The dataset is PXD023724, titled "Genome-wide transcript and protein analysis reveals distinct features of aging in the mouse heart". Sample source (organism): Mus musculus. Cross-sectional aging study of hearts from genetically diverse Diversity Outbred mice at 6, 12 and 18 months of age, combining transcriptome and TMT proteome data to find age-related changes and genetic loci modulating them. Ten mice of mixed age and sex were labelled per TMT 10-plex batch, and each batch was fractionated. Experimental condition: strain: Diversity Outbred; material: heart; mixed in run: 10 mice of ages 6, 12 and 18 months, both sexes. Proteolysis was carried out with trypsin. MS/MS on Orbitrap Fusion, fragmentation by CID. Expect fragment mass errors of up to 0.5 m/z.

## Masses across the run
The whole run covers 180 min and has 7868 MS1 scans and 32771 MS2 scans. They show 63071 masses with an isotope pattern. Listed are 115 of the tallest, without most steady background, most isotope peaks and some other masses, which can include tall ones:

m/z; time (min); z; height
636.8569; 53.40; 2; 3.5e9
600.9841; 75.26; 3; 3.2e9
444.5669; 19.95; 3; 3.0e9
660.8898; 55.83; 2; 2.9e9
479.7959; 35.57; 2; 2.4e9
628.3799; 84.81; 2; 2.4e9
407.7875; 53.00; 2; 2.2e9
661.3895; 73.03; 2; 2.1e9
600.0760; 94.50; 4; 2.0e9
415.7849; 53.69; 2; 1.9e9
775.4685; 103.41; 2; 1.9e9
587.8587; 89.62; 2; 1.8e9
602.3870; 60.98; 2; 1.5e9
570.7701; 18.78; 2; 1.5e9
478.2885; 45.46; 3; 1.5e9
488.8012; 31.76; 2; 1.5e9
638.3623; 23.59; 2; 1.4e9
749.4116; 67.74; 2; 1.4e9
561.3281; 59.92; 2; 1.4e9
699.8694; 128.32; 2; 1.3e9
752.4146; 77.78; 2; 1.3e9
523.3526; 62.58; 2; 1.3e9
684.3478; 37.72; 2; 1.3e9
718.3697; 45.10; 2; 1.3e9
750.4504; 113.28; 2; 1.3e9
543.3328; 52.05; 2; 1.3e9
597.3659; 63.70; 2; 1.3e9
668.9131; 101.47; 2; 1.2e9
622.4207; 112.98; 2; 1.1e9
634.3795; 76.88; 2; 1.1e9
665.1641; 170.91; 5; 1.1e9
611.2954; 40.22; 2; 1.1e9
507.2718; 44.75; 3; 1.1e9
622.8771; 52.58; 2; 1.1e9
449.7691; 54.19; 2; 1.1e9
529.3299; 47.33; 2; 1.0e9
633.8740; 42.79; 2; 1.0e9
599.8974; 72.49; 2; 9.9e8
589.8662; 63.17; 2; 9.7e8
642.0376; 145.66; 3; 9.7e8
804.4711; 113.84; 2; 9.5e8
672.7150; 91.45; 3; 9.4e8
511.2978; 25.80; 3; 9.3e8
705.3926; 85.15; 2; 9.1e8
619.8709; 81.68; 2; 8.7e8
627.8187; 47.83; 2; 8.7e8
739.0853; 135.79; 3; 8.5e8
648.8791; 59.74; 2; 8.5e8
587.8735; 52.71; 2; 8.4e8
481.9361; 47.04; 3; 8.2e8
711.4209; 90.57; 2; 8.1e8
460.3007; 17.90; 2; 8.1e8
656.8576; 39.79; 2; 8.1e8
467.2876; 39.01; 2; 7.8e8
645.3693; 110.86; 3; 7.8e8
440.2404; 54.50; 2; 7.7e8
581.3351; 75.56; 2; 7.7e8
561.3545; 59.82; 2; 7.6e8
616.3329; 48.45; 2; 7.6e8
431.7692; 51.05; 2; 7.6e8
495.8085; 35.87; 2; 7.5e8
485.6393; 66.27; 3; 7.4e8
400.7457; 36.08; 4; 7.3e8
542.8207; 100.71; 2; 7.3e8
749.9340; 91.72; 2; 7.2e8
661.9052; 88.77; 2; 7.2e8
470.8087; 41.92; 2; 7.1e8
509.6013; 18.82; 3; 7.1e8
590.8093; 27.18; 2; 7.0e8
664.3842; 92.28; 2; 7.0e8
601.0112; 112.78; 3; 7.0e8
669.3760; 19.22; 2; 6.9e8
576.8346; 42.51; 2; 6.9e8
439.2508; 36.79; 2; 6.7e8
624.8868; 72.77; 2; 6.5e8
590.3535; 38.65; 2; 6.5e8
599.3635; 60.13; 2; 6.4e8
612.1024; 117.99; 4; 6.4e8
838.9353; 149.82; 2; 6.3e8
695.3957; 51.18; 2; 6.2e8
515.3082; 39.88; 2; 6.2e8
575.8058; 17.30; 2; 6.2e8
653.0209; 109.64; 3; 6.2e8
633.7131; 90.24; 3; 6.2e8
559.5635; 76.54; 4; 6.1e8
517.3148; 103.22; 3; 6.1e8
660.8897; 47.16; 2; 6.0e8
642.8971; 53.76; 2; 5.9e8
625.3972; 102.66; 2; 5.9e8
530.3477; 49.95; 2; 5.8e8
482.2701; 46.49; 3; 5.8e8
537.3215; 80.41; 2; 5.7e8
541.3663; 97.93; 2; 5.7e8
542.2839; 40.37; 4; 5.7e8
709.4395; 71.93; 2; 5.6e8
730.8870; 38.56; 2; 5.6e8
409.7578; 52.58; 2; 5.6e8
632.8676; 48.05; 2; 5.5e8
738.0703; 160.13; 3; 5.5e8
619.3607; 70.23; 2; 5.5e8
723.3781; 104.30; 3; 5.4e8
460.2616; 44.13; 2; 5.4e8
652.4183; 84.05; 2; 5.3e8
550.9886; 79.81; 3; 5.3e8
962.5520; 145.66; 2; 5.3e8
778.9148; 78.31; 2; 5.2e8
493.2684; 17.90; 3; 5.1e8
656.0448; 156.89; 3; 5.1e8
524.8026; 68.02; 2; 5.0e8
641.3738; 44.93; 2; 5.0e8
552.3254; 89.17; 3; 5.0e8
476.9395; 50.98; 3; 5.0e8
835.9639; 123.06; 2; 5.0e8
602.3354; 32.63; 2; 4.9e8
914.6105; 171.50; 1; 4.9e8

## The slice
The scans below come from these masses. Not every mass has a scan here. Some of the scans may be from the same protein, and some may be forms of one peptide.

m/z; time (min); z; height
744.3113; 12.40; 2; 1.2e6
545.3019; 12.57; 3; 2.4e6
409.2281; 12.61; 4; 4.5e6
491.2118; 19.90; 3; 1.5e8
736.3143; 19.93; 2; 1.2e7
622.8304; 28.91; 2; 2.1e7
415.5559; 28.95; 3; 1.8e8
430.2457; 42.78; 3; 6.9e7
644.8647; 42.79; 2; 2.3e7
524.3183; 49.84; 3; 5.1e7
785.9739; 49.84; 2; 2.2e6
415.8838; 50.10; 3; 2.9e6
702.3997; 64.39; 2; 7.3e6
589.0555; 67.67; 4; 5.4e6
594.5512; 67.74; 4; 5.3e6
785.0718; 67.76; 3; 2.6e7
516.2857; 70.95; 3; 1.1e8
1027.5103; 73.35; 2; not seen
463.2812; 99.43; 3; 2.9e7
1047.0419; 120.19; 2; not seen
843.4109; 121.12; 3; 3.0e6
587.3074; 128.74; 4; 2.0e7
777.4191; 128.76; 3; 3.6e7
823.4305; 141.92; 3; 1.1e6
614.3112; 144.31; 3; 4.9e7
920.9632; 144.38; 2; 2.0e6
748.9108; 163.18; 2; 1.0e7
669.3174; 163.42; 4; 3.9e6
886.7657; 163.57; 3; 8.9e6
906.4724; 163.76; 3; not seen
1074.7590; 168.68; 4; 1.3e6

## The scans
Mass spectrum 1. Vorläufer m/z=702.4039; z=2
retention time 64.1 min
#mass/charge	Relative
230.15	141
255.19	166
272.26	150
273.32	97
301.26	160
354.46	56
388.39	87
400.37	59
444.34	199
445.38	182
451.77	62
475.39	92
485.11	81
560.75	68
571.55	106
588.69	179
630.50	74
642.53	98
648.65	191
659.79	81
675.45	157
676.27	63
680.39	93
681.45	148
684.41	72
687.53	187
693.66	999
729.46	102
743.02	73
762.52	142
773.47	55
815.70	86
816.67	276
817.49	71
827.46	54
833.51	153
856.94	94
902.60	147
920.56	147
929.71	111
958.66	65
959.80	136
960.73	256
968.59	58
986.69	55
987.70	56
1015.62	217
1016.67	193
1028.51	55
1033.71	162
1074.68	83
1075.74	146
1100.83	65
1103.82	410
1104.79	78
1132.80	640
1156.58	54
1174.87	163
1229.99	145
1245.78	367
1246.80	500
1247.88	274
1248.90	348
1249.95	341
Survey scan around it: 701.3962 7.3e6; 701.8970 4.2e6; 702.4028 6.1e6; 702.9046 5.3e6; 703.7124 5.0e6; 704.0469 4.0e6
Peak identities:
| m/z | ion |
|---|---|
| 272.26 | y2 +PR |
| 571.55 | y5 +SLV |
| 642.53 | y6 +A |
| 729.46 | y7 +S |
| 816.67 | y8 +S |
| 929.71 | y9 +L |
| 1103.82 | y11 +SS |
| 301.26 | b1 +[+229.1629]-A |
| 388.39 | b2 +S |
| 475.39 | b3 +S |
| 588.69 | b4 +L |
| 675.45 | b5 +S |
| 762.52 | b6 +S |
| 833.51 | b7 +A |
| 920.56 | b8 +S |
| 1033.71 | b9 +L |
| 1132.80 | b10 +V |
| 1229.99 | b11 +P |
| 255.19 | y2-NH3 |
| 354.46 | y3-NH3 |
| 902.60 | b8-H2O |
| 1015.62 | b9-H2O |
| 693.66 | parent-H2O^2 |
| 676.27 | b5 M+1 |
| 817.49 | y8 M+1 |
Interpretation: [+229.1629]-ASSLSSASLVPR [firm, 99%]
From: [Pyruvate dehydrogenase (acetyl-transferring)] kinase isozyme 4, mitochondrial (Pdk4, O70571)

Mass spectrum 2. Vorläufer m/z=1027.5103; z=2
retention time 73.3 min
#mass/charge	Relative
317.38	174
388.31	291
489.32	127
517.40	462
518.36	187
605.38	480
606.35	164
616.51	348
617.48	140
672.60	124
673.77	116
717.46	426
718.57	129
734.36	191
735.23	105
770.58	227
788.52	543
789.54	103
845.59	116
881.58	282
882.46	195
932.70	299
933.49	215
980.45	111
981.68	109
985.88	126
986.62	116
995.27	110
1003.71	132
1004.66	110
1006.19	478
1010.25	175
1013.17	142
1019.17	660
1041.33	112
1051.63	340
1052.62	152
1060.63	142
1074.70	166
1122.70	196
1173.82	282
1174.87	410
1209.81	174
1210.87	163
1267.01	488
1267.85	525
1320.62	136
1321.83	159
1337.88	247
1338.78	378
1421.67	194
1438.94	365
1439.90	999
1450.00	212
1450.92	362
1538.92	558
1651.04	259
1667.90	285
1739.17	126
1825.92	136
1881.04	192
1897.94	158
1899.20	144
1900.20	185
Peak identities:
| m/z | ion |
|---|---|
| 605.38 | y5 |
| 734.36 | y6 +E |
| 881.58 | y7 +F |
| 980.45 | y8 +V |
| 1051.63 | y9 +A |
| 1122.70 | y10 +A |
| 1209.81 | y11 +S |
| 1267.01 | y12 +G |
| 1337.88 | y13 +A |
| 1438.94 | y14 +T |
| 317.38 | b1 +[+229.1629]-S |
| 388.31 | b2 +A |
| 517.40 | b3 +E |
| 616.51 | b4 +V |
| 717.46 | b5 +T |
| 788.52 | b6 +A |
| 845.59 | b7 +G |
| 932.70 | b8 +S |
| 1003.71 | b9 +A |
| 1074.70 | b10 +A |
| 1173.82 | b11 +V |
| 1450.00 | b13 +FE |
| 770.58 | b6-H2O |
| 489.32 | a3 |
| 1320.62 | b12 or y13-NH3 |
| 518.36 | b3 M+1 |
| 606.35 | y5 M+1 |
| 617.48 | b4 M+1 |
| 718.57 | b5 M+1 |
| 735.23 | y6 M+1 |
| 789.54 | b6 M+1 |
| 882.46 | y7 M+1 |
| 1052.62 | y9 M+1 |
| 1210.87 | y11 M+1 |
Interpretation: [+229.1629]-SAEVTAGSAAVFEAETER [firm, 99%]
From: Myosin-binding protein C, cardiac-type (Mybpc3, O70468)

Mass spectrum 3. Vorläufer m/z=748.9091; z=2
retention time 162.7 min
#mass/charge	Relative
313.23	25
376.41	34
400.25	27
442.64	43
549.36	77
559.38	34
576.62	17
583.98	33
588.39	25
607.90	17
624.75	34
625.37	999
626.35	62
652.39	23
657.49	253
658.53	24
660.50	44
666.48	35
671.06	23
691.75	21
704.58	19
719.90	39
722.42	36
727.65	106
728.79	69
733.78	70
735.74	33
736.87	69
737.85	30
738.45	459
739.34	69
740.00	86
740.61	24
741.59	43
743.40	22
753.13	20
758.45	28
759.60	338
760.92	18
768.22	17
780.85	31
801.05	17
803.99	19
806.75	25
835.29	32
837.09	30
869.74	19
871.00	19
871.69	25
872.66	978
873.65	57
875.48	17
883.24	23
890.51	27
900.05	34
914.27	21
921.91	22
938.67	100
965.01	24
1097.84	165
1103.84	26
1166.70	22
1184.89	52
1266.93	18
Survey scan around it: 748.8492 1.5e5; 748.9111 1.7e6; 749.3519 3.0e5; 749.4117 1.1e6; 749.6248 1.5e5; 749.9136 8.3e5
Peak identities:
| m/z | ion |
|---|---|
| 313.23 | y2 +FF |
| 400.25 | y3 +S |
| 625.37 | y6 +PGA |
| 738.45 | y7 +L |
| 938.67 | y9 +TV |
| 559.38 | b3 +[+229.1629]-ETV |
| 660.50 | b4 +T |
| 759.60 | b5 +V |
| 872.66 | b6 +L |
| 1097.84 | b9 +PGA |
| 1184.89 | b10 +S |
| 741.59 | b5-H2O |
| 1166.70 | b10-H2O |
| 740.00 | parent-H2O^2 |
| 626.35 | y6 M+1 |
| 739.34 | y7 M+1 |
| 873.65 | b6 M+1 |
Interpretation: [+229.1629]-ETVTVLPGASFF [firm, 99%]
From: Succinyl-CoA:3-ketoacid coenzyme A transferase 1, mitochondrial (Oxct1, Q9D0K2)

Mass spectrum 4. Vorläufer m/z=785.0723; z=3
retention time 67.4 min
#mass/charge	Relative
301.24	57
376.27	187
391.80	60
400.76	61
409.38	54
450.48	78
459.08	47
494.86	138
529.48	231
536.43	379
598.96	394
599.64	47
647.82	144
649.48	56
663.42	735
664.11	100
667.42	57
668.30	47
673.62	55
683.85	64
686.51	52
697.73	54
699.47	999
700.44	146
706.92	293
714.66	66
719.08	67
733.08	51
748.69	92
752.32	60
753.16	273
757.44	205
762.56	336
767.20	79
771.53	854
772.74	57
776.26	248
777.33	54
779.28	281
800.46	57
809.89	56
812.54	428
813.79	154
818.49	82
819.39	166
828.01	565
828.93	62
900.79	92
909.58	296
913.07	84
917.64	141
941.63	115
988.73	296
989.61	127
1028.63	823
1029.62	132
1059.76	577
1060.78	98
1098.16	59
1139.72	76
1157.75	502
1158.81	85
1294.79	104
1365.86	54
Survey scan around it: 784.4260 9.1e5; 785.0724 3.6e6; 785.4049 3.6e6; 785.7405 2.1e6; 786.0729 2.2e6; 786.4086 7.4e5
Peak identities:
| m/z | ion |
|---|---|
| 376.27 | y1 +K[+229.1629] |
| 536.43 | y2 +C[+57.0215] |
| 699.47 | y3 +Y |
| 812.54 | y4 +I |
| 941.63 | y5 +E |
| 1028.63 | y6 +S |
| 1157.75 | y7 +E |
| 1294.79 | y8 +H |
| 1365.86 | y9 +A |
| 719.08 | y10^2 +A |
| 913.07 | y14^2 |
| 301.24 | b1 +[+229.1629]-A |
| 529.48 | b3 +LD |
| 818.49 | b6 +STT |
| 917.64 | b7 +V |
| 988.73 | b8 +A |
| 494.86 | b8^2 |
| 1059.76 | b9 +A |
| 598.96 | b10^2 +H |
| 663.42 | b11^2 +E |
| 706.92 | b12^2 +S |
| 771.53 | b13^2 +E |
| 828.01 | b14^2 +I |
| 909.58 | b15^2 +Y |
| 1139.72 | y7-H2O |
| 800.46 | b6-H2O |
| 762.56 | b13-H2O^2 |
| 900.79 | b15-H2O^2 |
| 819.39 | y12^2 or b14-H2O^2 |
| 779.28 | parent-H2O^3 |
| 700.44 | y3 M+1 |
| 1029.62 | y6 M+1 |
| 1060.78 | b9 M+1 |
| 1158.81 | y7 M+1 |
Interpretation: [+229.1629]-ALDSTTVAAHESEIYC[+57.0215]K[+229.1629] [firm, 99%]
From: Cysteine and glycine-rich protein 3 (Csrp3, P50462)

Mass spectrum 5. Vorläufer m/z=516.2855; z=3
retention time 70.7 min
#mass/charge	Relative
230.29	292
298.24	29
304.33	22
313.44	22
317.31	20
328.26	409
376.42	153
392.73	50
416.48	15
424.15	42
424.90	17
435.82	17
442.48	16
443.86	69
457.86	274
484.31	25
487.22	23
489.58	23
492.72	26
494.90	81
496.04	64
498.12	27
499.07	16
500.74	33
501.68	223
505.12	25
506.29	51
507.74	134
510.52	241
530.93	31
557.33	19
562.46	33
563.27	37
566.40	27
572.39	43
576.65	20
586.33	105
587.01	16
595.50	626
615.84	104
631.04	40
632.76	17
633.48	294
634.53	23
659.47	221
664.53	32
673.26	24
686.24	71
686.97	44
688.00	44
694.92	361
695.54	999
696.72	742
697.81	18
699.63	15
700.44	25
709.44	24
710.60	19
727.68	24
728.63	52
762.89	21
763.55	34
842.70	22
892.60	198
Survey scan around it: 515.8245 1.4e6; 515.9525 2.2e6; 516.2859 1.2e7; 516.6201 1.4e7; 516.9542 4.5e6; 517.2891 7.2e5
Peak identities:
| m/z | ion |
|---|---|
| 376.42 | y1 +K[+229.1629] |
| 633.48 | y4 +GAE |
| 392.73 | y5^2 +E[+21.9819] |
| 492.72 | y7^2 +TV |
| 566.40 | y8^2 +F |
| 615.84 | y9^2 +V |
| 563.27 | b3 +[+229.1629]-SVF |
| 664.53 | b4 +T |
| 763.55 | b5 +V |
| 457.86 | b6^2 +E[+21.9819] |
| 586.33 | b9^2 +GAE |
| 510.52 | parent-H2O^3 |
| 634.53 | y4 M+1 |
Interpretation: [+229.1629]-SVFTVEGAEK[+229.1629] with a sodium ion in place of a proton (+21.982 Da); the site is not settled [tentative, 40%]
From: Myosin-binding protein C, cardiac-type (Mybpc3, O70468), if the peptide is right

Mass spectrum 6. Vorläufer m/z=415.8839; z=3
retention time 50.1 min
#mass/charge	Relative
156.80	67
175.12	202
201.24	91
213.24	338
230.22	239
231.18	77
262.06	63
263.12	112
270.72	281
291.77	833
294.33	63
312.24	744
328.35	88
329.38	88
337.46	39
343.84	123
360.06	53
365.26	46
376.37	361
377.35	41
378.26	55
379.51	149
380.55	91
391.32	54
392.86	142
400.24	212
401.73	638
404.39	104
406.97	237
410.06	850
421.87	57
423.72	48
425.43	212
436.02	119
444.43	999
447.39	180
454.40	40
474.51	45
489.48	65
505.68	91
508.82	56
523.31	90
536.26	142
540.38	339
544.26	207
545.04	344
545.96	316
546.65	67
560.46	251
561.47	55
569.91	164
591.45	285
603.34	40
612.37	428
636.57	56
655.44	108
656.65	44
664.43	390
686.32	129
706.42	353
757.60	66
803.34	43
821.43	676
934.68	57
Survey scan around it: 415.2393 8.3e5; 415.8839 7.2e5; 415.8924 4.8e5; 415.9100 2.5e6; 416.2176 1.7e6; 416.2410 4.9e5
Peak identities:
| m/z | ion |
|---|---|
| 175.12 | y1 +R |
| 312.24 | y2 +H |
| 156.80 | y2^2 |
| 425.43 | y3 +I |
| 540.38 | y4 +D |
| 270.72 | y4^2 |
| 655.44 | y5 +D |
| 328.35 | y5^2 |
| 401.73 | y6^2 +F |
| 329.38 | b1 +[+229.1629]-V |
| 444.43 | b2 +D |
| 591.45 | b3 +F |
| 706.42 | b4 +D |
| 821.43 | b5 +D |
| 934.68 | b6 +I |
| 536.26 | b7^2 +H |
| 294.33 | y2-H2O |
| 523.31 | y4-NH3 |
| 392.86 | y6-H2O^2 |
| 410.06 | parent-H2O^3 |
Interpretation: [+229.1629]-VDFDDIHR [firm, 99%]
From: Troponin T, cardiac muscle (Tnnt2, P50752) (or a close relative)

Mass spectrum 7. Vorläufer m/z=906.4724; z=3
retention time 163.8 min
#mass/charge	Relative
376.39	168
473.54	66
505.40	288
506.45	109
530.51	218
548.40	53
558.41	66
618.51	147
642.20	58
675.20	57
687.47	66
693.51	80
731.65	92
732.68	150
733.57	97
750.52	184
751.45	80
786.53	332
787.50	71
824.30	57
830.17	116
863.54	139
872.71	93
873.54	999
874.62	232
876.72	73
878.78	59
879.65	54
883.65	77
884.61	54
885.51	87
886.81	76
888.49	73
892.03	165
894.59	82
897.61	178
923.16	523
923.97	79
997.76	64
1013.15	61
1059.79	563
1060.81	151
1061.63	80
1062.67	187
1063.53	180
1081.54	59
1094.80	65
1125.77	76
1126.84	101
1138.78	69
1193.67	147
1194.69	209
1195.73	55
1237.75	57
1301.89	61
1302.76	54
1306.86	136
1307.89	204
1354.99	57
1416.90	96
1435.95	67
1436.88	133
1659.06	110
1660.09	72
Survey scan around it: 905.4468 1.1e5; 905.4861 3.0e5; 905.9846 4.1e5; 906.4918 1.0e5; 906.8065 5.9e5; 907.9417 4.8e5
Peak identities:
| m/z | ion |
|---|---|
| 693.51 | y5 |
| 750.52 | y6 +G |
| 863.54 | y7 +L |
| 1059.79 | y9 +PV |
| 923.16 | y17^2 |
| 558.41 | b3 +[+229.1629]-TVQ |
| 873.54 | b5 +WE |
| 1138.78 | b8 +PPA |
| 1659.06 | b13 |
| 830.17 | b13^2 |
| 878.78 | b14^2 +P |
| 1013.15 | b17^2 +VLG |
| 1094.80 | b18^2 +Y |
| 530.51 | y4 or a3 |
| 1416.90 | y13 or b10 |
| 751.45 | y6 M+1 |
| 1060.81 | y9 M+1 |
| 1660.09 | b13 M+1 |
Interpretation: [+229.1629]-TVQWEPPAYDGGQPVLGYILER [firm, 99%]
From: Myosin-binding protein C, cardiac-type (Mybpc3, O70468)

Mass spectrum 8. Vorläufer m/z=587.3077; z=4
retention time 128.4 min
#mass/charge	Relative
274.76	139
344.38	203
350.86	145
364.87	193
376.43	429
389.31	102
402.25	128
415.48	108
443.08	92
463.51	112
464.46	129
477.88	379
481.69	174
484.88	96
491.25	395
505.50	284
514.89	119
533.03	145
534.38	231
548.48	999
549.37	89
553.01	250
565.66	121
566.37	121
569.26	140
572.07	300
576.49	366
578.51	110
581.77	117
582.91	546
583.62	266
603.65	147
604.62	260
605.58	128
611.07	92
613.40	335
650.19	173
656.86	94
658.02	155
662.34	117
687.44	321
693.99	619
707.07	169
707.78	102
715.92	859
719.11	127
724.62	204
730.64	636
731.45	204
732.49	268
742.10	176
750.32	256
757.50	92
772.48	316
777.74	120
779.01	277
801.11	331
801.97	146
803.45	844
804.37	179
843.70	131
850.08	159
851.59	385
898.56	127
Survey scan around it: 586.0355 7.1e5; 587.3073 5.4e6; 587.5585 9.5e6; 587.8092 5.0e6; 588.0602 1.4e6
Peak identities: nothing assigned
Interpretation: none found

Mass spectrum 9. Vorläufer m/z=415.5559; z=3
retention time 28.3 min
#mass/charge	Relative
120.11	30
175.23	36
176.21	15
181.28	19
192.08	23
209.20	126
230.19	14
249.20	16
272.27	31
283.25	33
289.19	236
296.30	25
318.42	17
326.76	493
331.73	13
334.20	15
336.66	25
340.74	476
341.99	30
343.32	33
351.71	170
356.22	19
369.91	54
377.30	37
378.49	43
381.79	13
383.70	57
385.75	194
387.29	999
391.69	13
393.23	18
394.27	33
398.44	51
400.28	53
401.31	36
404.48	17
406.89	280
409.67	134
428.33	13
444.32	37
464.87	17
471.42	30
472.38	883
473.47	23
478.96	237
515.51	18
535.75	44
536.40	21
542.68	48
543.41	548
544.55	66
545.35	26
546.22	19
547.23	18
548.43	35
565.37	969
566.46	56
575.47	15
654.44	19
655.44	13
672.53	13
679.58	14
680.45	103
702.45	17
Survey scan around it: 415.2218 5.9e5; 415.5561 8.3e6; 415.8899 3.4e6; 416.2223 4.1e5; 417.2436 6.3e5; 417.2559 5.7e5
Peak identities:
| m/z | ion |
|---|---|
| 175.23 | y1 +R |
| 289.19 | y2 +N |
| 565.37 | y4 +FE |
| 283.25 | y4^2 |
| 351.71 | y5^2 +H |
| 387.29 | y6^2 +A |
| 343.32 | b1 +[+229.1629]-I |
| 472.38 | b2 +E |
| 543.41 | b3 +A |
| 680.45 | b4 +H |
| 340.74 | b4^2 |
| 478.96 | b6^2 +FE |
| 535.75 | b7^2 +N |
| 400.28 | y3-H2O |
| 444.32 | a2 |
| 409.67 | parent-H2O^3 |
| 120.11 | imm F |
| 473.47 | b2 M+1 |
| 544.55 | b3 M+1 |
| 566.46 | y4 M+1 |
Interpretation: [+229.1629]-IEAHFENR [firm, 99%]
From: Troponin T, cardiac muscle (Tnnt2, P50752)

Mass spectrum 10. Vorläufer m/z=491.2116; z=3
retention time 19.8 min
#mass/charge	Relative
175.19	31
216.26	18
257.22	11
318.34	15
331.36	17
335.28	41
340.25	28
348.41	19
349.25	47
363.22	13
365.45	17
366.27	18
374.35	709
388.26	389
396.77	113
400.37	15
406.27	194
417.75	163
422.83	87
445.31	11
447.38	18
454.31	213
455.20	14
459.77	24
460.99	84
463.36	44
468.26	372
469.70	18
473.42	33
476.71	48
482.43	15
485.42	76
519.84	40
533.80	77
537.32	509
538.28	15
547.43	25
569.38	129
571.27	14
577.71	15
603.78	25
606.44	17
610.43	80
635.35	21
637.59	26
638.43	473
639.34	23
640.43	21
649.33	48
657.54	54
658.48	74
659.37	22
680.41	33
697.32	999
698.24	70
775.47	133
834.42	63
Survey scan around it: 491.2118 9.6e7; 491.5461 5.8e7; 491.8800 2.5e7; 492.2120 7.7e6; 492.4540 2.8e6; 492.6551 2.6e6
Peak identities:
| m/z | ion |
|---|---|
| 175.19 | y1 +R |
| 335.28 | y2 +C[+57.0215] |
| 406.27 | y3 +A |
| 537.32 | y4 +M |
| 697.32 | y5 +C[+57.0215] |
| 349.25 | y5^2 |
| 834.42 | y6 +H |
| 417.75 | y6^2 |
| 638.43 | b3 +[+229.1629]-TC[+57.0215]F |
| 775.47 | b4 +H |
| 468.26 | b5^2 +C[+57.0215] |
| 533.80 | b6^2 +M |
| 569.38 | b7^2 +A |
| 649.33 | b8^2 +C[+57.0215] |
| 473.42 | b2-H2O |
| 463.36 | a2 |
| 610.43 | a3 |
| 388.26 | b4^2 or y3-H2O |
| 538.28 | y4 M+1 |
| 639.34 | b3 M+1 |
| 698.24 | y5 M+1 |
Interpretation: [+229.1629]-TC[+57.0215]FHC[+57.0215]MAC[+57.0215]R [firm, 99%]
From: Cysteine and glycine-rich protein 3 (Csrp3, P50462)

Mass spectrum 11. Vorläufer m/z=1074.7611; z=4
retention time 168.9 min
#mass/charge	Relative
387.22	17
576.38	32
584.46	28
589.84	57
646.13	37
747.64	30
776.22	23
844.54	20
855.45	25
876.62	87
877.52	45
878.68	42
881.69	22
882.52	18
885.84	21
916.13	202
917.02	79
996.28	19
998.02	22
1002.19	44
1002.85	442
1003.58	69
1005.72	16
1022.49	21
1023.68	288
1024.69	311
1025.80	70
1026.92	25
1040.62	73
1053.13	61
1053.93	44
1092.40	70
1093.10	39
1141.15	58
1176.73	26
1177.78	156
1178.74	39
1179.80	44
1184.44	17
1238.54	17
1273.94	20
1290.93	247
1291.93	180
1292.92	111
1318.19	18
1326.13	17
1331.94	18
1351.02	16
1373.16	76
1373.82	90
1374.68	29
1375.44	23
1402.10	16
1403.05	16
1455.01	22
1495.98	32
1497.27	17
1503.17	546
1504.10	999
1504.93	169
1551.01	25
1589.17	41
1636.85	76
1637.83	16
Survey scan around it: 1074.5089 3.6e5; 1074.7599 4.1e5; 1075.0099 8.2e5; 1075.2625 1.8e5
Peak identities:
| m/z | ion |
|---|---|
| 881.69 | y7 |
| 1373.82 | y25^2 |
| 916.13 | y25^3 |
| 1504.10 | y27^2 +PY |
| 1002.85 | y27^3 |
| 1589.17 | y29^2 +GI |
| 1141.15 | y31^3 +FP |
| 747.64 | b4 |
| 876.62 | b5 +E |
| 1023.68 | b6 +F |
| 1177.78 | b8 +PG |
| 1290.93 | b9 +I |
| 1551.01 | b11 +PY |
| 1273.94 | b9-NH3 |
| 877.52 | b5 M+1 |
| 1178.74 | b8 M+1 |
| 1291.93 | b9 M+1 |
Interpretation: [+229.1629]-LFQEEFPGIPYPPDAAVECHRGECQSEGVLFFQGNR [good, 90%]
From: Hemopexin (Hpx, Q91X72)

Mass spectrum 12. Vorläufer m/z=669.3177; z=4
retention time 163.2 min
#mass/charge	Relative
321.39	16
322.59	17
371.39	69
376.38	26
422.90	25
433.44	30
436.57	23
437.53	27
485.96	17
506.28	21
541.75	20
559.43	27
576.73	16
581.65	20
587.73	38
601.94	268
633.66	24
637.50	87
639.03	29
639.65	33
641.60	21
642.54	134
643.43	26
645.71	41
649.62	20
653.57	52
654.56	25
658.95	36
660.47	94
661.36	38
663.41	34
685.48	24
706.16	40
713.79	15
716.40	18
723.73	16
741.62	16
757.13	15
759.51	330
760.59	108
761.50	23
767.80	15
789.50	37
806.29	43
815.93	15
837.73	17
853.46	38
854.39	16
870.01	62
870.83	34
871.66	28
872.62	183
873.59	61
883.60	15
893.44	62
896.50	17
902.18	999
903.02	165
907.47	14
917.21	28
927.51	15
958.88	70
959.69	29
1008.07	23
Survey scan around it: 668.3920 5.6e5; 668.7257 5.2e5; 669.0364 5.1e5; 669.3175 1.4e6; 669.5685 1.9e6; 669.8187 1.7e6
Peak identities:
| m/z | ion |
|---|---|
| 506.28 | y4 |
| 653.57 | y5 +F |
| 789.50 | y13^2 |
| 853.46 | y15^2 +GA |
| 902.18 | y16^2 +P |
| 1008.07 | y18^2 +VL |
| 559.43 | b3 +[+229.1629]-ETV |
| 660.47 | b4 +T |
| 759.51 | b5 +V |
| 872.62 | b6 +L |
| 642.54 | b4-H2O |
| 643.43 | b4-H2O M+1 |
| 654.56 | y5 M+1 |
| 661.36 | b4 M+1 |
| 760.59 | b5 M+1 |
| 873.59 | b6 M+1 |
Interpretation: [+229.1629]-ETVTVLPGASFFSSDESFAM[+15.9949]IR and a calcium ion in place of two protons (+37.947 Da), position not fixed by the fragments [speculative, 30%]; else [+229.1629]-ETVTVLP[+15.9949]GASFFSSDESFAMIR + a calcium ion in place of two protons (+37.947 Da) (site open) [speculative, 10%]
From: Succinyl-CoA:3-ketoacid coenzyme A transferase 1, mitochondrial (Oxct1, Q9D0K2), if the peptide is right

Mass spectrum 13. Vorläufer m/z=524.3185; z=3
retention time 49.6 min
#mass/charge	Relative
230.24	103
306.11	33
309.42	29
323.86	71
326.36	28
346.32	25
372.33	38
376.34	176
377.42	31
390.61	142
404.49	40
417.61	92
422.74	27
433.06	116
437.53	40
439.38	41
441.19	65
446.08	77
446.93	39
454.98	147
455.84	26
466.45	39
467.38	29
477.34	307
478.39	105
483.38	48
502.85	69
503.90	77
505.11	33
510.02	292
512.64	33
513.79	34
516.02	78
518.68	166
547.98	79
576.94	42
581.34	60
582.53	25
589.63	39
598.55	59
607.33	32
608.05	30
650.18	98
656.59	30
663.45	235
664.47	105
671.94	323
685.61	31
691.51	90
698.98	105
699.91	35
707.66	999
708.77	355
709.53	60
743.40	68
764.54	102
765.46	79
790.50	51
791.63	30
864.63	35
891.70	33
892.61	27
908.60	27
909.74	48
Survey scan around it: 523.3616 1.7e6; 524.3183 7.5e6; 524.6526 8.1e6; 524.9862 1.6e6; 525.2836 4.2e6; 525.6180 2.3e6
Peak identities:
| m/z | ion |
|---|---|
| 376.34 | y1 +K[+229.1629] |
| 477.34 | y2 +T |
| 663.45 | y3 +W |
| 764.54 | y4 +T |
| 483.38 | b2 +[+229.1629]-PR |
| 908.60 | b6 |
| 454.98 | b6^2 |
| 547.98 | b7^2 +W |
| 691.51 | b4-NH3 |
| 518.68 | parent-H2O^3 |
| 377.42 | y1 M+1 |
| 478.39 | y2 M+1 |
| 664.47 | y3 M+1 |
Interpretation: [+229.1629]-PRPQVTWTK[+229.1629] [firm, 99%]
From: Myosin-binding protein C, cardiac-type (Mybpc3, O70468)

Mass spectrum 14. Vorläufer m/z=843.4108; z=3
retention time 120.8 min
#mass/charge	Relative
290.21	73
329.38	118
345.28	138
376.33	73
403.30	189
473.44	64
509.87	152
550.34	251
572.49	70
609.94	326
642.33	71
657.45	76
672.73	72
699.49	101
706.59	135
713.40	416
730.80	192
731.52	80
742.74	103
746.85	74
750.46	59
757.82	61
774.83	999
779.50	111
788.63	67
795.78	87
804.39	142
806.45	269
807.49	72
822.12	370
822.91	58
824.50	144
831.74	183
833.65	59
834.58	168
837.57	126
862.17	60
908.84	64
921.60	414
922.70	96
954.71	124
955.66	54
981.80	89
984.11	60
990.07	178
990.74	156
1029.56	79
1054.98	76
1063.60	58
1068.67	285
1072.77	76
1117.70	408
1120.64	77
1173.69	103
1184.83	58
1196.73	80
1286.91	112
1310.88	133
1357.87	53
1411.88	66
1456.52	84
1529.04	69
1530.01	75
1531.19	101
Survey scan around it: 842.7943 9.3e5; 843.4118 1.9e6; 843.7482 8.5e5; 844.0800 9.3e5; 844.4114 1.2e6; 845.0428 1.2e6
Peak identities:
| m/z | ion |
|---|---|
| 290.21 | y2 +DR |
| 403.30 | y3 +L |
| 550.34 | y4 +F |
| 713.40 | y5 +Y |
| 954.71 | y7 +LQ |
| 1068.67 | y8 +N |
| 1196.73 | y9 +Q |
| 1310.88 | y10 +N |
| 1411.88 | y11 +T |
| 706.59 | y11^2 |
| 804.39 | y13^2 +PV |
| 862.17 | y14^2 +D |
| 345.28 | b1 +[+229.1629]-D |
| 806.45 | b5 |
| 921.60 | b6 +D |
| 509.87 | b7^2 +P |
| 1117.70 | b8 +V |
| 609.94 | b9^2 +T |
| 730.80 | b11^2 +NQ |
| 908.84 | b14^2 +NLQ |
| 990.07 | b15^2 +Y |
| 1063.60 | b16^2 +F |
| 824.50 | y6-NH3 |
| 795.78 | y13-H2O^2 |
| 837.57 | parent-H2O^3 |
| 807.49 | b5 M+1 |
| 922.70 | b6 M+1 |
| 955.66 | y7 M+1 |
Interpretation: [+229.1629]-DTC[+57.0215]TVDPVTNQNLQYFLDR [firm, 99%]
From: [Pyruvate dehydrogenase (acetyl-transferring)] kinase isozyme 4, mitochondrial (Pdk4, O70571)

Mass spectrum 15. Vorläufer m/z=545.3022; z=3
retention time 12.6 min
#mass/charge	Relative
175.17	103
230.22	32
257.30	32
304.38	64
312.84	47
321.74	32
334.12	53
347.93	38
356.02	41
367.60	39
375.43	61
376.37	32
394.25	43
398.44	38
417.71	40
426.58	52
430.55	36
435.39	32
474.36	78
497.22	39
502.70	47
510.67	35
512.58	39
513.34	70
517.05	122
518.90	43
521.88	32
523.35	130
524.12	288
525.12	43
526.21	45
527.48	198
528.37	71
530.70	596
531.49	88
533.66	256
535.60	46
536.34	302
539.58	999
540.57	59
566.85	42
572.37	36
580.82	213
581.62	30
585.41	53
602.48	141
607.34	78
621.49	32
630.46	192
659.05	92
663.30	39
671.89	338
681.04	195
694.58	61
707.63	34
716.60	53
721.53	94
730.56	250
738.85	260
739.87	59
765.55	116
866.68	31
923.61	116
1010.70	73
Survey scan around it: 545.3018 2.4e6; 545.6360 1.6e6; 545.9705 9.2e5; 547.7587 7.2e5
Peak identities:
| m/z | ion |
|---|---|
| 175.17 | y1 +R |
| 375.43 | y3 +TV |
| 474.36 | y4 +V |
| 602.48 | y5 +Q |
| 765.55 | y6 +Y |
| 866.68 | y7 +T |
| 923.61 | y8 +G |
| 1010.70 | y9 +S |
| 312.84 | b3^2 +[+229.1629]-RTH |
| 435.39 | b6^2 +SGT |
| 517.05 | b7^2 +Y |
| 580.82 | b8^2 +Q |
| 630.46 | b9^2 +V |
| 681.04 | b10^2 +T |
| 730.56 | b11^2 +V |
| 257.30 | y2-NH3 |
| 585.41 | y5-NH3 |
| 671.89 | b10-H2O^2 |
| 721.53 | b11-H2O^2 |
| 539.58 | parent-H2O^3 |
Interpretation: [+229.1629]-RTHSGTYQVTVR [firm, 99%]
From: Myosin-binding protein C, cardiac-type (Mybpc3, O70468)

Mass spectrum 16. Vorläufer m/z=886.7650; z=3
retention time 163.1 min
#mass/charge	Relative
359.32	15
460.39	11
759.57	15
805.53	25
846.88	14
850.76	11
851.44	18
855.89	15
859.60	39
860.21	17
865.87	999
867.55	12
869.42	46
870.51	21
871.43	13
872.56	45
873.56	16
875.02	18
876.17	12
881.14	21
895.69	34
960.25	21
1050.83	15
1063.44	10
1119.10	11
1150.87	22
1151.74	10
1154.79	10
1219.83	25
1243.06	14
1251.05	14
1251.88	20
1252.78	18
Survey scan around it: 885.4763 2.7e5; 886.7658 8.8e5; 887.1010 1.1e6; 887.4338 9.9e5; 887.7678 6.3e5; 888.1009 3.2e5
Peak identities:
| m/z | ion |
|---|---|
| 869.42 | y7 |
| 1150.87 | y21^2 |
| 872.56 | b6 |
| 895.69 | b15^2 |
| 960.25 | b16^2 +E |
| 881.14 | parent-H2O^3 |
| 870.51 | y7 M+1 |
| 873.56 | b6 M+1 |
Interpretation: [+229.1629]-ETVTVLPGASFFSSDESFAM[+15.9949]IR, carrying a sodium ion in place of a proton (+21.982 Da) at an undetermined site [tentative, 40%]
From: Succinyl-CoA:3-ketoacid coenzyme A transferase 1, mitochondrial (Oxct1, Q9D0K2), if the peptide is right

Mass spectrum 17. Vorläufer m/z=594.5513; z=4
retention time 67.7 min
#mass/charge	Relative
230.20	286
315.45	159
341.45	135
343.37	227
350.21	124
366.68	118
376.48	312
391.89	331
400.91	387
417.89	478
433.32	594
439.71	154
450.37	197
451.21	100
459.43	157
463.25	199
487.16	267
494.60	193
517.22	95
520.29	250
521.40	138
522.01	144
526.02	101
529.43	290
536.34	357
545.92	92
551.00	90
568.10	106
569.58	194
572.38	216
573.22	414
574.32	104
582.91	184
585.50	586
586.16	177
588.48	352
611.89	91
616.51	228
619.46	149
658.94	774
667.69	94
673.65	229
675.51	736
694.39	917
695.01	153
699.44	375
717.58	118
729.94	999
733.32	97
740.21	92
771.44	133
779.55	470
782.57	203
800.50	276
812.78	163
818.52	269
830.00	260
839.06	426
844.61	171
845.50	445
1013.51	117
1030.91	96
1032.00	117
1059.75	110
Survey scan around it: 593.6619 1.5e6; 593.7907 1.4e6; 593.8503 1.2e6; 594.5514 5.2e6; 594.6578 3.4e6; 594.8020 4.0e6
Relative to scan 4, the neutral mass is about 21.98 Da heavier. Recurring here: scan 4's b3, b6, b9, y1, y2 and y3. Shifted by that mass, divided by the ion's charge: that scan's b13^2 to 782.57, b14^2 to 839.06, y10^2 to 729.94.
Peak identities:
| m/z | ion |
|---|---|
| 376.48 | y1 +K[+229.1629] |
| 536.34 | y2 +C[+57.0215] |
| 699.44 | y3 +Y |
| 658.94 | y8^2 |
| 694.39 | y9^2 +A |
| 729.94 | y10^2 +A |
| 779.55 | y11^2 +V |
| 520.29 | y11^3 |
| 529.43 | b3 +[+229.1629]-ALD |
| 818.52 | b6 +STT |
| 1059.75 | b9 +VAA |
| 782.57 | b13^2 |
| 839.06 | b14^2 +I |
| 800.50 | b6-H2O |
| 616.51 | b4 or y14^3 |
| 830.00 | y12^2 or b14-H2O^2 |
Interpretation: [+229.1629]-ALDSTTVAAHESEIYC[+57.0215]K[+229.1629] plus a sodium ion in place of a proton (+21.982 Da), site not determined [good, 90%]
From: Cysteine and glycine-rich protein 3 (Csrp3, P50462)

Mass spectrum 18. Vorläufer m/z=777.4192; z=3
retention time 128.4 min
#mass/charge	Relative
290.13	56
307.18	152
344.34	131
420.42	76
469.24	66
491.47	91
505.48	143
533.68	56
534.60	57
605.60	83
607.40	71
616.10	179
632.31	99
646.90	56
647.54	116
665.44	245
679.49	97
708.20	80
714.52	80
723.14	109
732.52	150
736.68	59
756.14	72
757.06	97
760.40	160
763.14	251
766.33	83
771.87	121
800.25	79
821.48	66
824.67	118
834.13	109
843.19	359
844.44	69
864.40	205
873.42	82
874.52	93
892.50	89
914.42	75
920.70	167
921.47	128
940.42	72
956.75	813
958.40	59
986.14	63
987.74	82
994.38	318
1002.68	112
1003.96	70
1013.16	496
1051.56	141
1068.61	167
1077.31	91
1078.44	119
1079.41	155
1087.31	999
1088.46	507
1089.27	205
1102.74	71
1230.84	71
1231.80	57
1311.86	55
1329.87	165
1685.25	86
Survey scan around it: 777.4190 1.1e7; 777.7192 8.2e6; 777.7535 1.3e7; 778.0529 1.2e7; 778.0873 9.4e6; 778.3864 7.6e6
Peak identities: nothing assigned
Interpretation: no peptide assigned

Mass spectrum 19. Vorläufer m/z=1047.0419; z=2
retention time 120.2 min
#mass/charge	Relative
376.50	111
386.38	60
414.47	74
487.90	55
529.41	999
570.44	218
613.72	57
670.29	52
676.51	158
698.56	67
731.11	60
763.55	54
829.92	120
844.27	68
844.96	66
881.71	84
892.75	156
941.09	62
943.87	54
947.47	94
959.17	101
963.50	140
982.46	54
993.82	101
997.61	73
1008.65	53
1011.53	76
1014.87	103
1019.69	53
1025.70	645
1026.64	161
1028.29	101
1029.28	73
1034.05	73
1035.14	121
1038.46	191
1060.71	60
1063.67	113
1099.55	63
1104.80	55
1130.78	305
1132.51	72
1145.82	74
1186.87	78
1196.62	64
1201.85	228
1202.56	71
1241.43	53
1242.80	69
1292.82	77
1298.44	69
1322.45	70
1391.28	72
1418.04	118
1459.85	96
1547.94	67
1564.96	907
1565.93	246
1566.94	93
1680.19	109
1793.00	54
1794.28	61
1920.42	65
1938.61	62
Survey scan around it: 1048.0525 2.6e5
Peak identities:
| m/z | ion |
|---|---|
| 570.44 | y5 |
| 698.56 | y6 +Q |
| 1130.78 | y10 |
| 1201.85 | y11 +A |
| 1418.04 | y13 +SE |
| 1564.96 | y14 +F |
| 1680.19 | y15 +D |
| 1793.00 | y16 +L |
| 414.47 | b2 +[+229.1629]-AL |
| 529.41 | b3 +D |
| 676.51 | b4 +F |
| 763.55 | b5 +S |
| 892.75 | b6 +E |
| 963.50 | b7 +A |
| 1060.71 | b8 +P |
| 1547.94 | y14-NH3 |
| 386.38 | a2 |
| 1038.46 | parent-H2O^2 |
| 1565.93 | y14 M+1 |
Interpretation: [+229.1629]-ALDFSEAPSFTQPLANR [firm, 99%]
From: Myosin-binding protein C, cardiac-type (Mybpc3, O70468)

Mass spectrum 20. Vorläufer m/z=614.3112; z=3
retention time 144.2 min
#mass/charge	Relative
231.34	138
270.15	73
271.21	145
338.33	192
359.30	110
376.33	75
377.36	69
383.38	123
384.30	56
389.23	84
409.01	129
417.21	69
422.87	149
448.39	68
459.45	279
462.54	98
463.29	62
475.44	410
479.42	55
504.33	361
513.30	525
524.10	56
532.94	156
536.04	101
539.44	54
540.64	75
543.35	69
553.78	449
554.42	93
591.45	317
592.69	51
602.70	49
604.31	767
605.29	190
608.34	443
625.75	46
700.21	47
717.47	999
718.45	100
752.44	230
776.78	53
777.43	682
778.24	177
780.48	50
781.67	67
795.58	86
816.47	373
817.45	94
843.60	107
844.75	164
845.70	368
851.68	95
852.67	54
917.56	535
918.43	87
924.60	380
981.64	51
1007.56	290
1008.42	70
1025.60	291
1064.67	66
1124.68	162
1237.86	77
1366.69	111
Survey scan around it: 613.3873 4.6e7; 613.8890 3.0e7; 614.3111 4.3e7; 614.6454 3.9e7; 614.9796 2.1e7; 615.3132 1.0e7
Peak identities:
| m/z | ion |
|---|---|
| 338.33 | y2 +YR |
| 475.44 | y3 +H |
| 604.31 | y4 +E |
| 717.47 | y5 +L |
| 359.30 | y5^2 |
| 816.47 | y6 +V |
| 409.01 | y6^2 |
| 917.56 | y7 +T |
| 459.45 | y7^2 |
| 1064.67 | y8 +F |
| 532.94 | y8^2 |
| 462.54 | b2 +[+229.1629]-TM |
| 591.45 | b3 +E |
| 777.43 | b4 +W |
| 924.60 | b5 +F |
| 1025.60 | b6 +T |
| 513.30 | b6^2 |
| 1124.68 | b7 +V |
| 1237.86 | b8 +L |
| 1366.69 | b9 +E |
| 752.44 | b10^2 +H |
| 524.10 | y8-H2O^2 |
| 1007.56 | b6-H2O |
| 553.78 | b7-H2O^2 |
| 504.33 | b6-H2O^2 or y11^3 |
| 608.34 | parent-H2O^3 |
| 605.29 | y4 M+1 |
| 718.45 | y5 M+1 |
| 778.24 | b4 M+1 |
| 817.45 | y6 M+1 |
| 918.43 | y7 M+1 |
| 1008.42 | b6-H2O M+1 |
Interpretation: [+229.1629]-TMEWFTVLEHYR [firm, 99%]
From: Myosin-binding protein C, cardiac-type (Mybpc3, O70468)

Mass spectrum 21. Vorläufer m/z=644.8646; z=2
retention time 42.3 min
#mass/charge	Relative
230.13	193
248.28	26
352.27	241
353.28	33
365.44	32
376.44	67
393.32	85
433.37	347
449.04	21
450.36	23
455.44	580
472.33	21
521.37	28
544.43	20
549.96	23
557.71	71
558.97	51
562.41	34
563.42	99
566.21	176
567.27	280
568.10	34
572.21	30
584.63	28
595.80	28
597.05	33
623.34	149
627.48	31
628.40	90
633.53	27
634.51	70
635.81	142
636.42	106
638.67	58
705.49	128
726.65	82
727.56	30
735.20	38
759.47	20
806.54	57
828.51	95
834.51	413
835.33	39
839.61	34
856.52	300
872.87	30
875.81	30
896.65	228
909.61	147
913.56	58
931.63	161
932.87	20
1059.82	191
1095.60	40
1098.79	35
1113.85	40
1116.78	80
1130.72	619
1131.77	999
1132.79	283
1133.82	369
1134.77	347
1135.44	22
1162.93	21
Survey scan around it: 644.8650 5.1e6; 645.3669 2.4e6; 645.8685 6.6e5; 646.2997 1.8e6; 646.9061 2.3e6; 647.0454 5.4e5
Peak identities:
| m/z | ion |
|---|---|
| 376.44 | y1 +K[+229.1629] |
| 433.37 | y2 +G |
| 726.65 | y5 +AAE[+21.9819] |
| 839.61 | y6 +L |
| 896.65 | y7 +G |
| 393.32 | b1 +[+229.1629]-Y |
| 450.36 | b2 +G |
| 563.42 | b3 +L |
| 634.51 | b4 +A |
| 705.49 | b5 +A |
| 856.52 | b6 +E[+21.9819] |
| 913.56 | b7 +G |
| 567.27 | y3-NH3 |
| 365.44 | a1 |
| 828.51 | a6 |
| 635.81 | parent-H2O^2 |
| 568.10 | y3-NH3 M+1 |
| 727.56 | y5 M+1 |
Interpretation: [+229.1629]-YGLAAEGK[+229.1629] + a sodium ion in place of a proton (+21.982 Da) (site open) [good, 90%]
From: Myosin-binding protein C, cardiac-type (Mybpc3, O70468)

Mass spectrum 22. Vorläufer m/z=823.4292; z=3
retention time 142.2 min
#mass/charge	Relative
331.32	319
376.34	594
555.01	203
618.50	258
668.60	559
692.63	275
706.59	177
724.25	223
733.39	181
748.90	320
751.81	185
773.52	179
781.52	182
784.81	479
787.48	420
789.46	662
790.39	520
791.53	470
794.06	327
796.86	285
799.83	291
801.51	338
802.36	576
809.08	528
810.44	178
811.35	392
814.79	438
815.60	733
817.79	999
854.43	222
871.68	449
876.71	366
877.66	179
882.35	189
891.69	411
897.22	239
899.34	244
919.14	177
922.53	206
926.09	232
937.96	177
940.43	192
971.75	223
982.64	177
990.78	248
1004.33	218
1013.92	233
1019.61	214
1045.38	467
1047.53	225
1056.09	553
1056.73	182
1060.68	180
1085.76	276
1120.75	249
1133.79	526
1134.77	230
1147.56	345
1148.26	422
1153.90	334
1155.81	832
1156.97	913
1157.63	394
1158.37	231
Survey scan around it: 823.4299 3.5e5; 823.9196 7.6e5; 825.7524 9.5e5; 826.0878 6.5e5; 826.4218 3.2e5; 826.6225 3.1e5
Peak identities:
| m/z | ion |
|---|---|
| 871.68 | y8 |
| 1085.76 | y10 +LT |
| 668.60 | y12^2 +VE[+21.9819] |
| 789.46 | y14^2 +LE |
| 854.43 | y15^2 +E |
| 926.09 | y17^2 +SG |
| 1056.09 | y19^2 +FL |
| 618.50 | b3 +[+229.1629]-QFL |
| 891.69 | b6 +SGE |
| 1133.79 | b8 +LE |
| 692.63 | b10^2 +VE[+21.9819] |
| 748.90 | b11^2 +L |
| 799.83 | b12^2 +T |
| 1147.56 | b19^2 |
| 817.79 | parent-H2O^3 |
| 1134.77 | b8 M+1 |
Interpretation: [+229.1629]-QFLSGELEVELTPQGTLAER and a sodium ion in place of a proton (+21.982 Da), position not fixed by the fragments [good, 90%]
From: Succinyl-CoA:3-ketoacid coenzyme A transferase 1, mitochondrial (Oxct1, Q9D0K2)

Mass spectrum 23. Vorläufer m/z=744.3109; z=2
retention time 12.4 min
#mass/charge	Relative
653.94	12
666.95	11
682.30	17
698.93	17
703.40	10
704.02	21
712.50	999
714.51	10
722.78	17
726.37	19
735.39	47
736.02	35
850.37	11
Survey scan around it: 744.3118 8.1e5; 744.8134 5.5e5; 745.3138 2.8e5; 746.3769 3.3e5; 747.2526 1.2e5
Peak identities:
| m/z | ion |
|---|---|
| 735.39 | parent-H2O^2 |
Interpretation: [+229.1629]-TC[+57.0215]FHC[+57.0215]M[+15.9949]AC[+57.0215]R [tentative, 60%]
From: Cysteine and glycine-rich protein 3 (Csrp3, P50462), if the peptide is right

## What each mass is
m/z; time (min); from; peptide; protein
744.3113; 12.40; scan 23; [+229.1629]-TC[+57.0215]FHC[+57.0215]M[+15.9949]AC[+57.0215]R (uncertain); Csrp3, if the peptide is right
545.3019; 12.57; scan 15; [+229.1629]-RTHSGTYQVTVR; Mybpc3
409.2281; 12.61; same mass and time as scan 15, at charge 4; [+229.1629]-RTHSGTYQVTVR; Mybpc3
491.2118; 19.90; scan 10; [+229.1629]-TC[+57.0215]FHC[+57.0215]MAC[+57.0215]R; Csrp3
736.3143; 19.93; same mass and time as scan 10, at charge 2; [+229.1629]-TC[+57.0215]FHC[+57.0215]MAC[+57.0215]R; Csrp3
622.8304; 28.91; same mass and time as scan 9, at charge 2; [+229.1629]-IEAHFENR; Tnnt2
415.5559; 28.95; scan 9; [+229.1629]-IEAHFENR; Tnnt2
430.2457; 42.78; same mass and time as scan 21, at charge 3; [+229.1629]-YGLAAEGK[+229.1629] and a sodium ion in place of a proton (+21.982 Da), position not fixed by the fragments; Mybpc3
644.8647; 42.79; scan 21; [+229.1629]-YGLAAEGK[+229.1629], carrying a sodium ion in place of a proton (+21.982 Da) at an undetermined site; Mybpc3
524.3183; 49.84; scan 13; [+229.1629]-PRPQVTWTK[+229.1629]; Mybpc3
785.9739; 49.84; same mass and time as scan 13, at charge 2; [+229.1629]-PRPQVTWTK[+229.1629]; Mybpc3
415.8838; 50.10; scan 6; [+229.1629]-VDFDDIHR; Tnnt2 (or a close relative)
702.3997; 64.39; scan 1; [+229.1629]-ASSLSSASLVPR; Pdk4
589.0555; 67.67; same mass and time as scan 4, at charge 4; [+229.1629]-ALDSTTVAAHESEIYC[+57.0215]K[+229.1629]; Csrp3
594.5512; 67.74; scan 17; [+229.1629]-ALDSTTVAAHESEIYC[+57.0215]K[+229.1629] and a sodium ion in place of a proton (+21.982 Da), position not fixed by the fragments; Csrp3
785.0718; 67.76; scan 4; [+229.1629]-ALDSTTVAAHESEIYC[+57.0215]K[+229.1629]; Csrp3
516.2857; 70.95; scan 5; [+229.1629]-SVFTVEGAEK[+229.1629] with a sodium ion in place of a proton (+21.982 Da); the site is not settled (only a guess); Mybpc3, if the peptide is right
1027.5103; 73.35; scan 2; [+229.1629]-SAEVTAGSAAVFEAETER; Mybpc3
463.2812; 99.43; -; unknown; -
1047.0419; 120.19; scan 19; [+229.1629]-ALDFSEAPSFTQPLANR; Mybpc3
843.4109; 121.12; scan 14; [+229.1629]-DTC[+57.0215]TVDPVTNQNLQYFLDR; Pdk4
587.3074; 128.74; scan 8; unknown; -
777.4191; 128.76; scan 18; unknown; -
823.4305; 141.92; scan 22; [+229.1629]-QFLSGELEVELTPQGTLAER with a sodium ion in place of a proton (+21.982 Da); the site is not settled; Oxct1
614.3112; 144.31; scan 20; [+229.1629]-TMEWFTVLEHYR; Mybpc3
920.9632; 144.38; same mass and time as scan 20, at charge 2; [+229.1629]-TMEWFTVLEHYR; Mybpc3
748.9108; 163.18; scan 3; [+229.1629]-ETVTVLPGASFF; Oxct1
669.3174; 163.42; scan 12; [+229.1629]-ETVTVLPGASFFSSDESFAM[+15.9949]IR and a calcium ion in place of two protons (+37.947 Da), position not fixed by the fragments (only a guess); Oxct1, if the peptide is right
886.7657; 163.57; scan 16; [+229.1629]-ETVTVLPGASFFSSDESFAM[+15.9949]IR plus a sodium ion in place of a proton (+21.982 Da), site not determined (only a guess); Oxct1, if the peptide is right
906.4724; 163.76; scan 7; [+229.1629]-TVQWEPPAYDGGQPVLGYILER; Mybpc3
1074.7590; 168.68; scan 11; [+229.1629]-LFQEEFPGIPYPPDAAVECHRGECQSEGVLFFQGNR; Hpx

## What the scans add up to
- Scans 1 and 14: 2 peptides of [Pyruvate dehydrogenase (acetyl-transferring)] kinase isozyme 4, mitochondrial (Pdk4, O70571). These scans cover residues 11-22 and 143-161 of its 412 residues.
- Scans 2, 7, 13, 15, 19, 20 and 21: 7 peptides of Myosin-binding protein C, cardiac-type (Mybpc3, O70468). These scans cover residues 18-35, 55-62, 785-806, 997-1005, 1033-1044, 1105-1116 and 1170-1186 of its 1270 residues. Scan 5 may belong here too.
- Scans 3 and 22: 2 peptides of Succinyl-CoA:3-ketoacid coenzyme A transferase 1, mitochondrial (Oxct1, Q9D0K2). These scans cover residues 125-144 and 369-380 of its 520 residues. Scans 12 and 16 may belong here too.
- Scans 4, 10 and 17: 2 peptides of Cysteine and glycine-rich protein 3 (Csrp3, P50462). These scans cover residues 33-41 and 43-59 of its 194 residues. Scan 23 may belong here too.
- Scans 6 and 9: 2 peptides of Troponin T, cardiac muscle (Tnnt2, P50752). These scans cover residues 98-105 and 119-126 of its 301 residues. 1 of the peptides could also come from a close relative.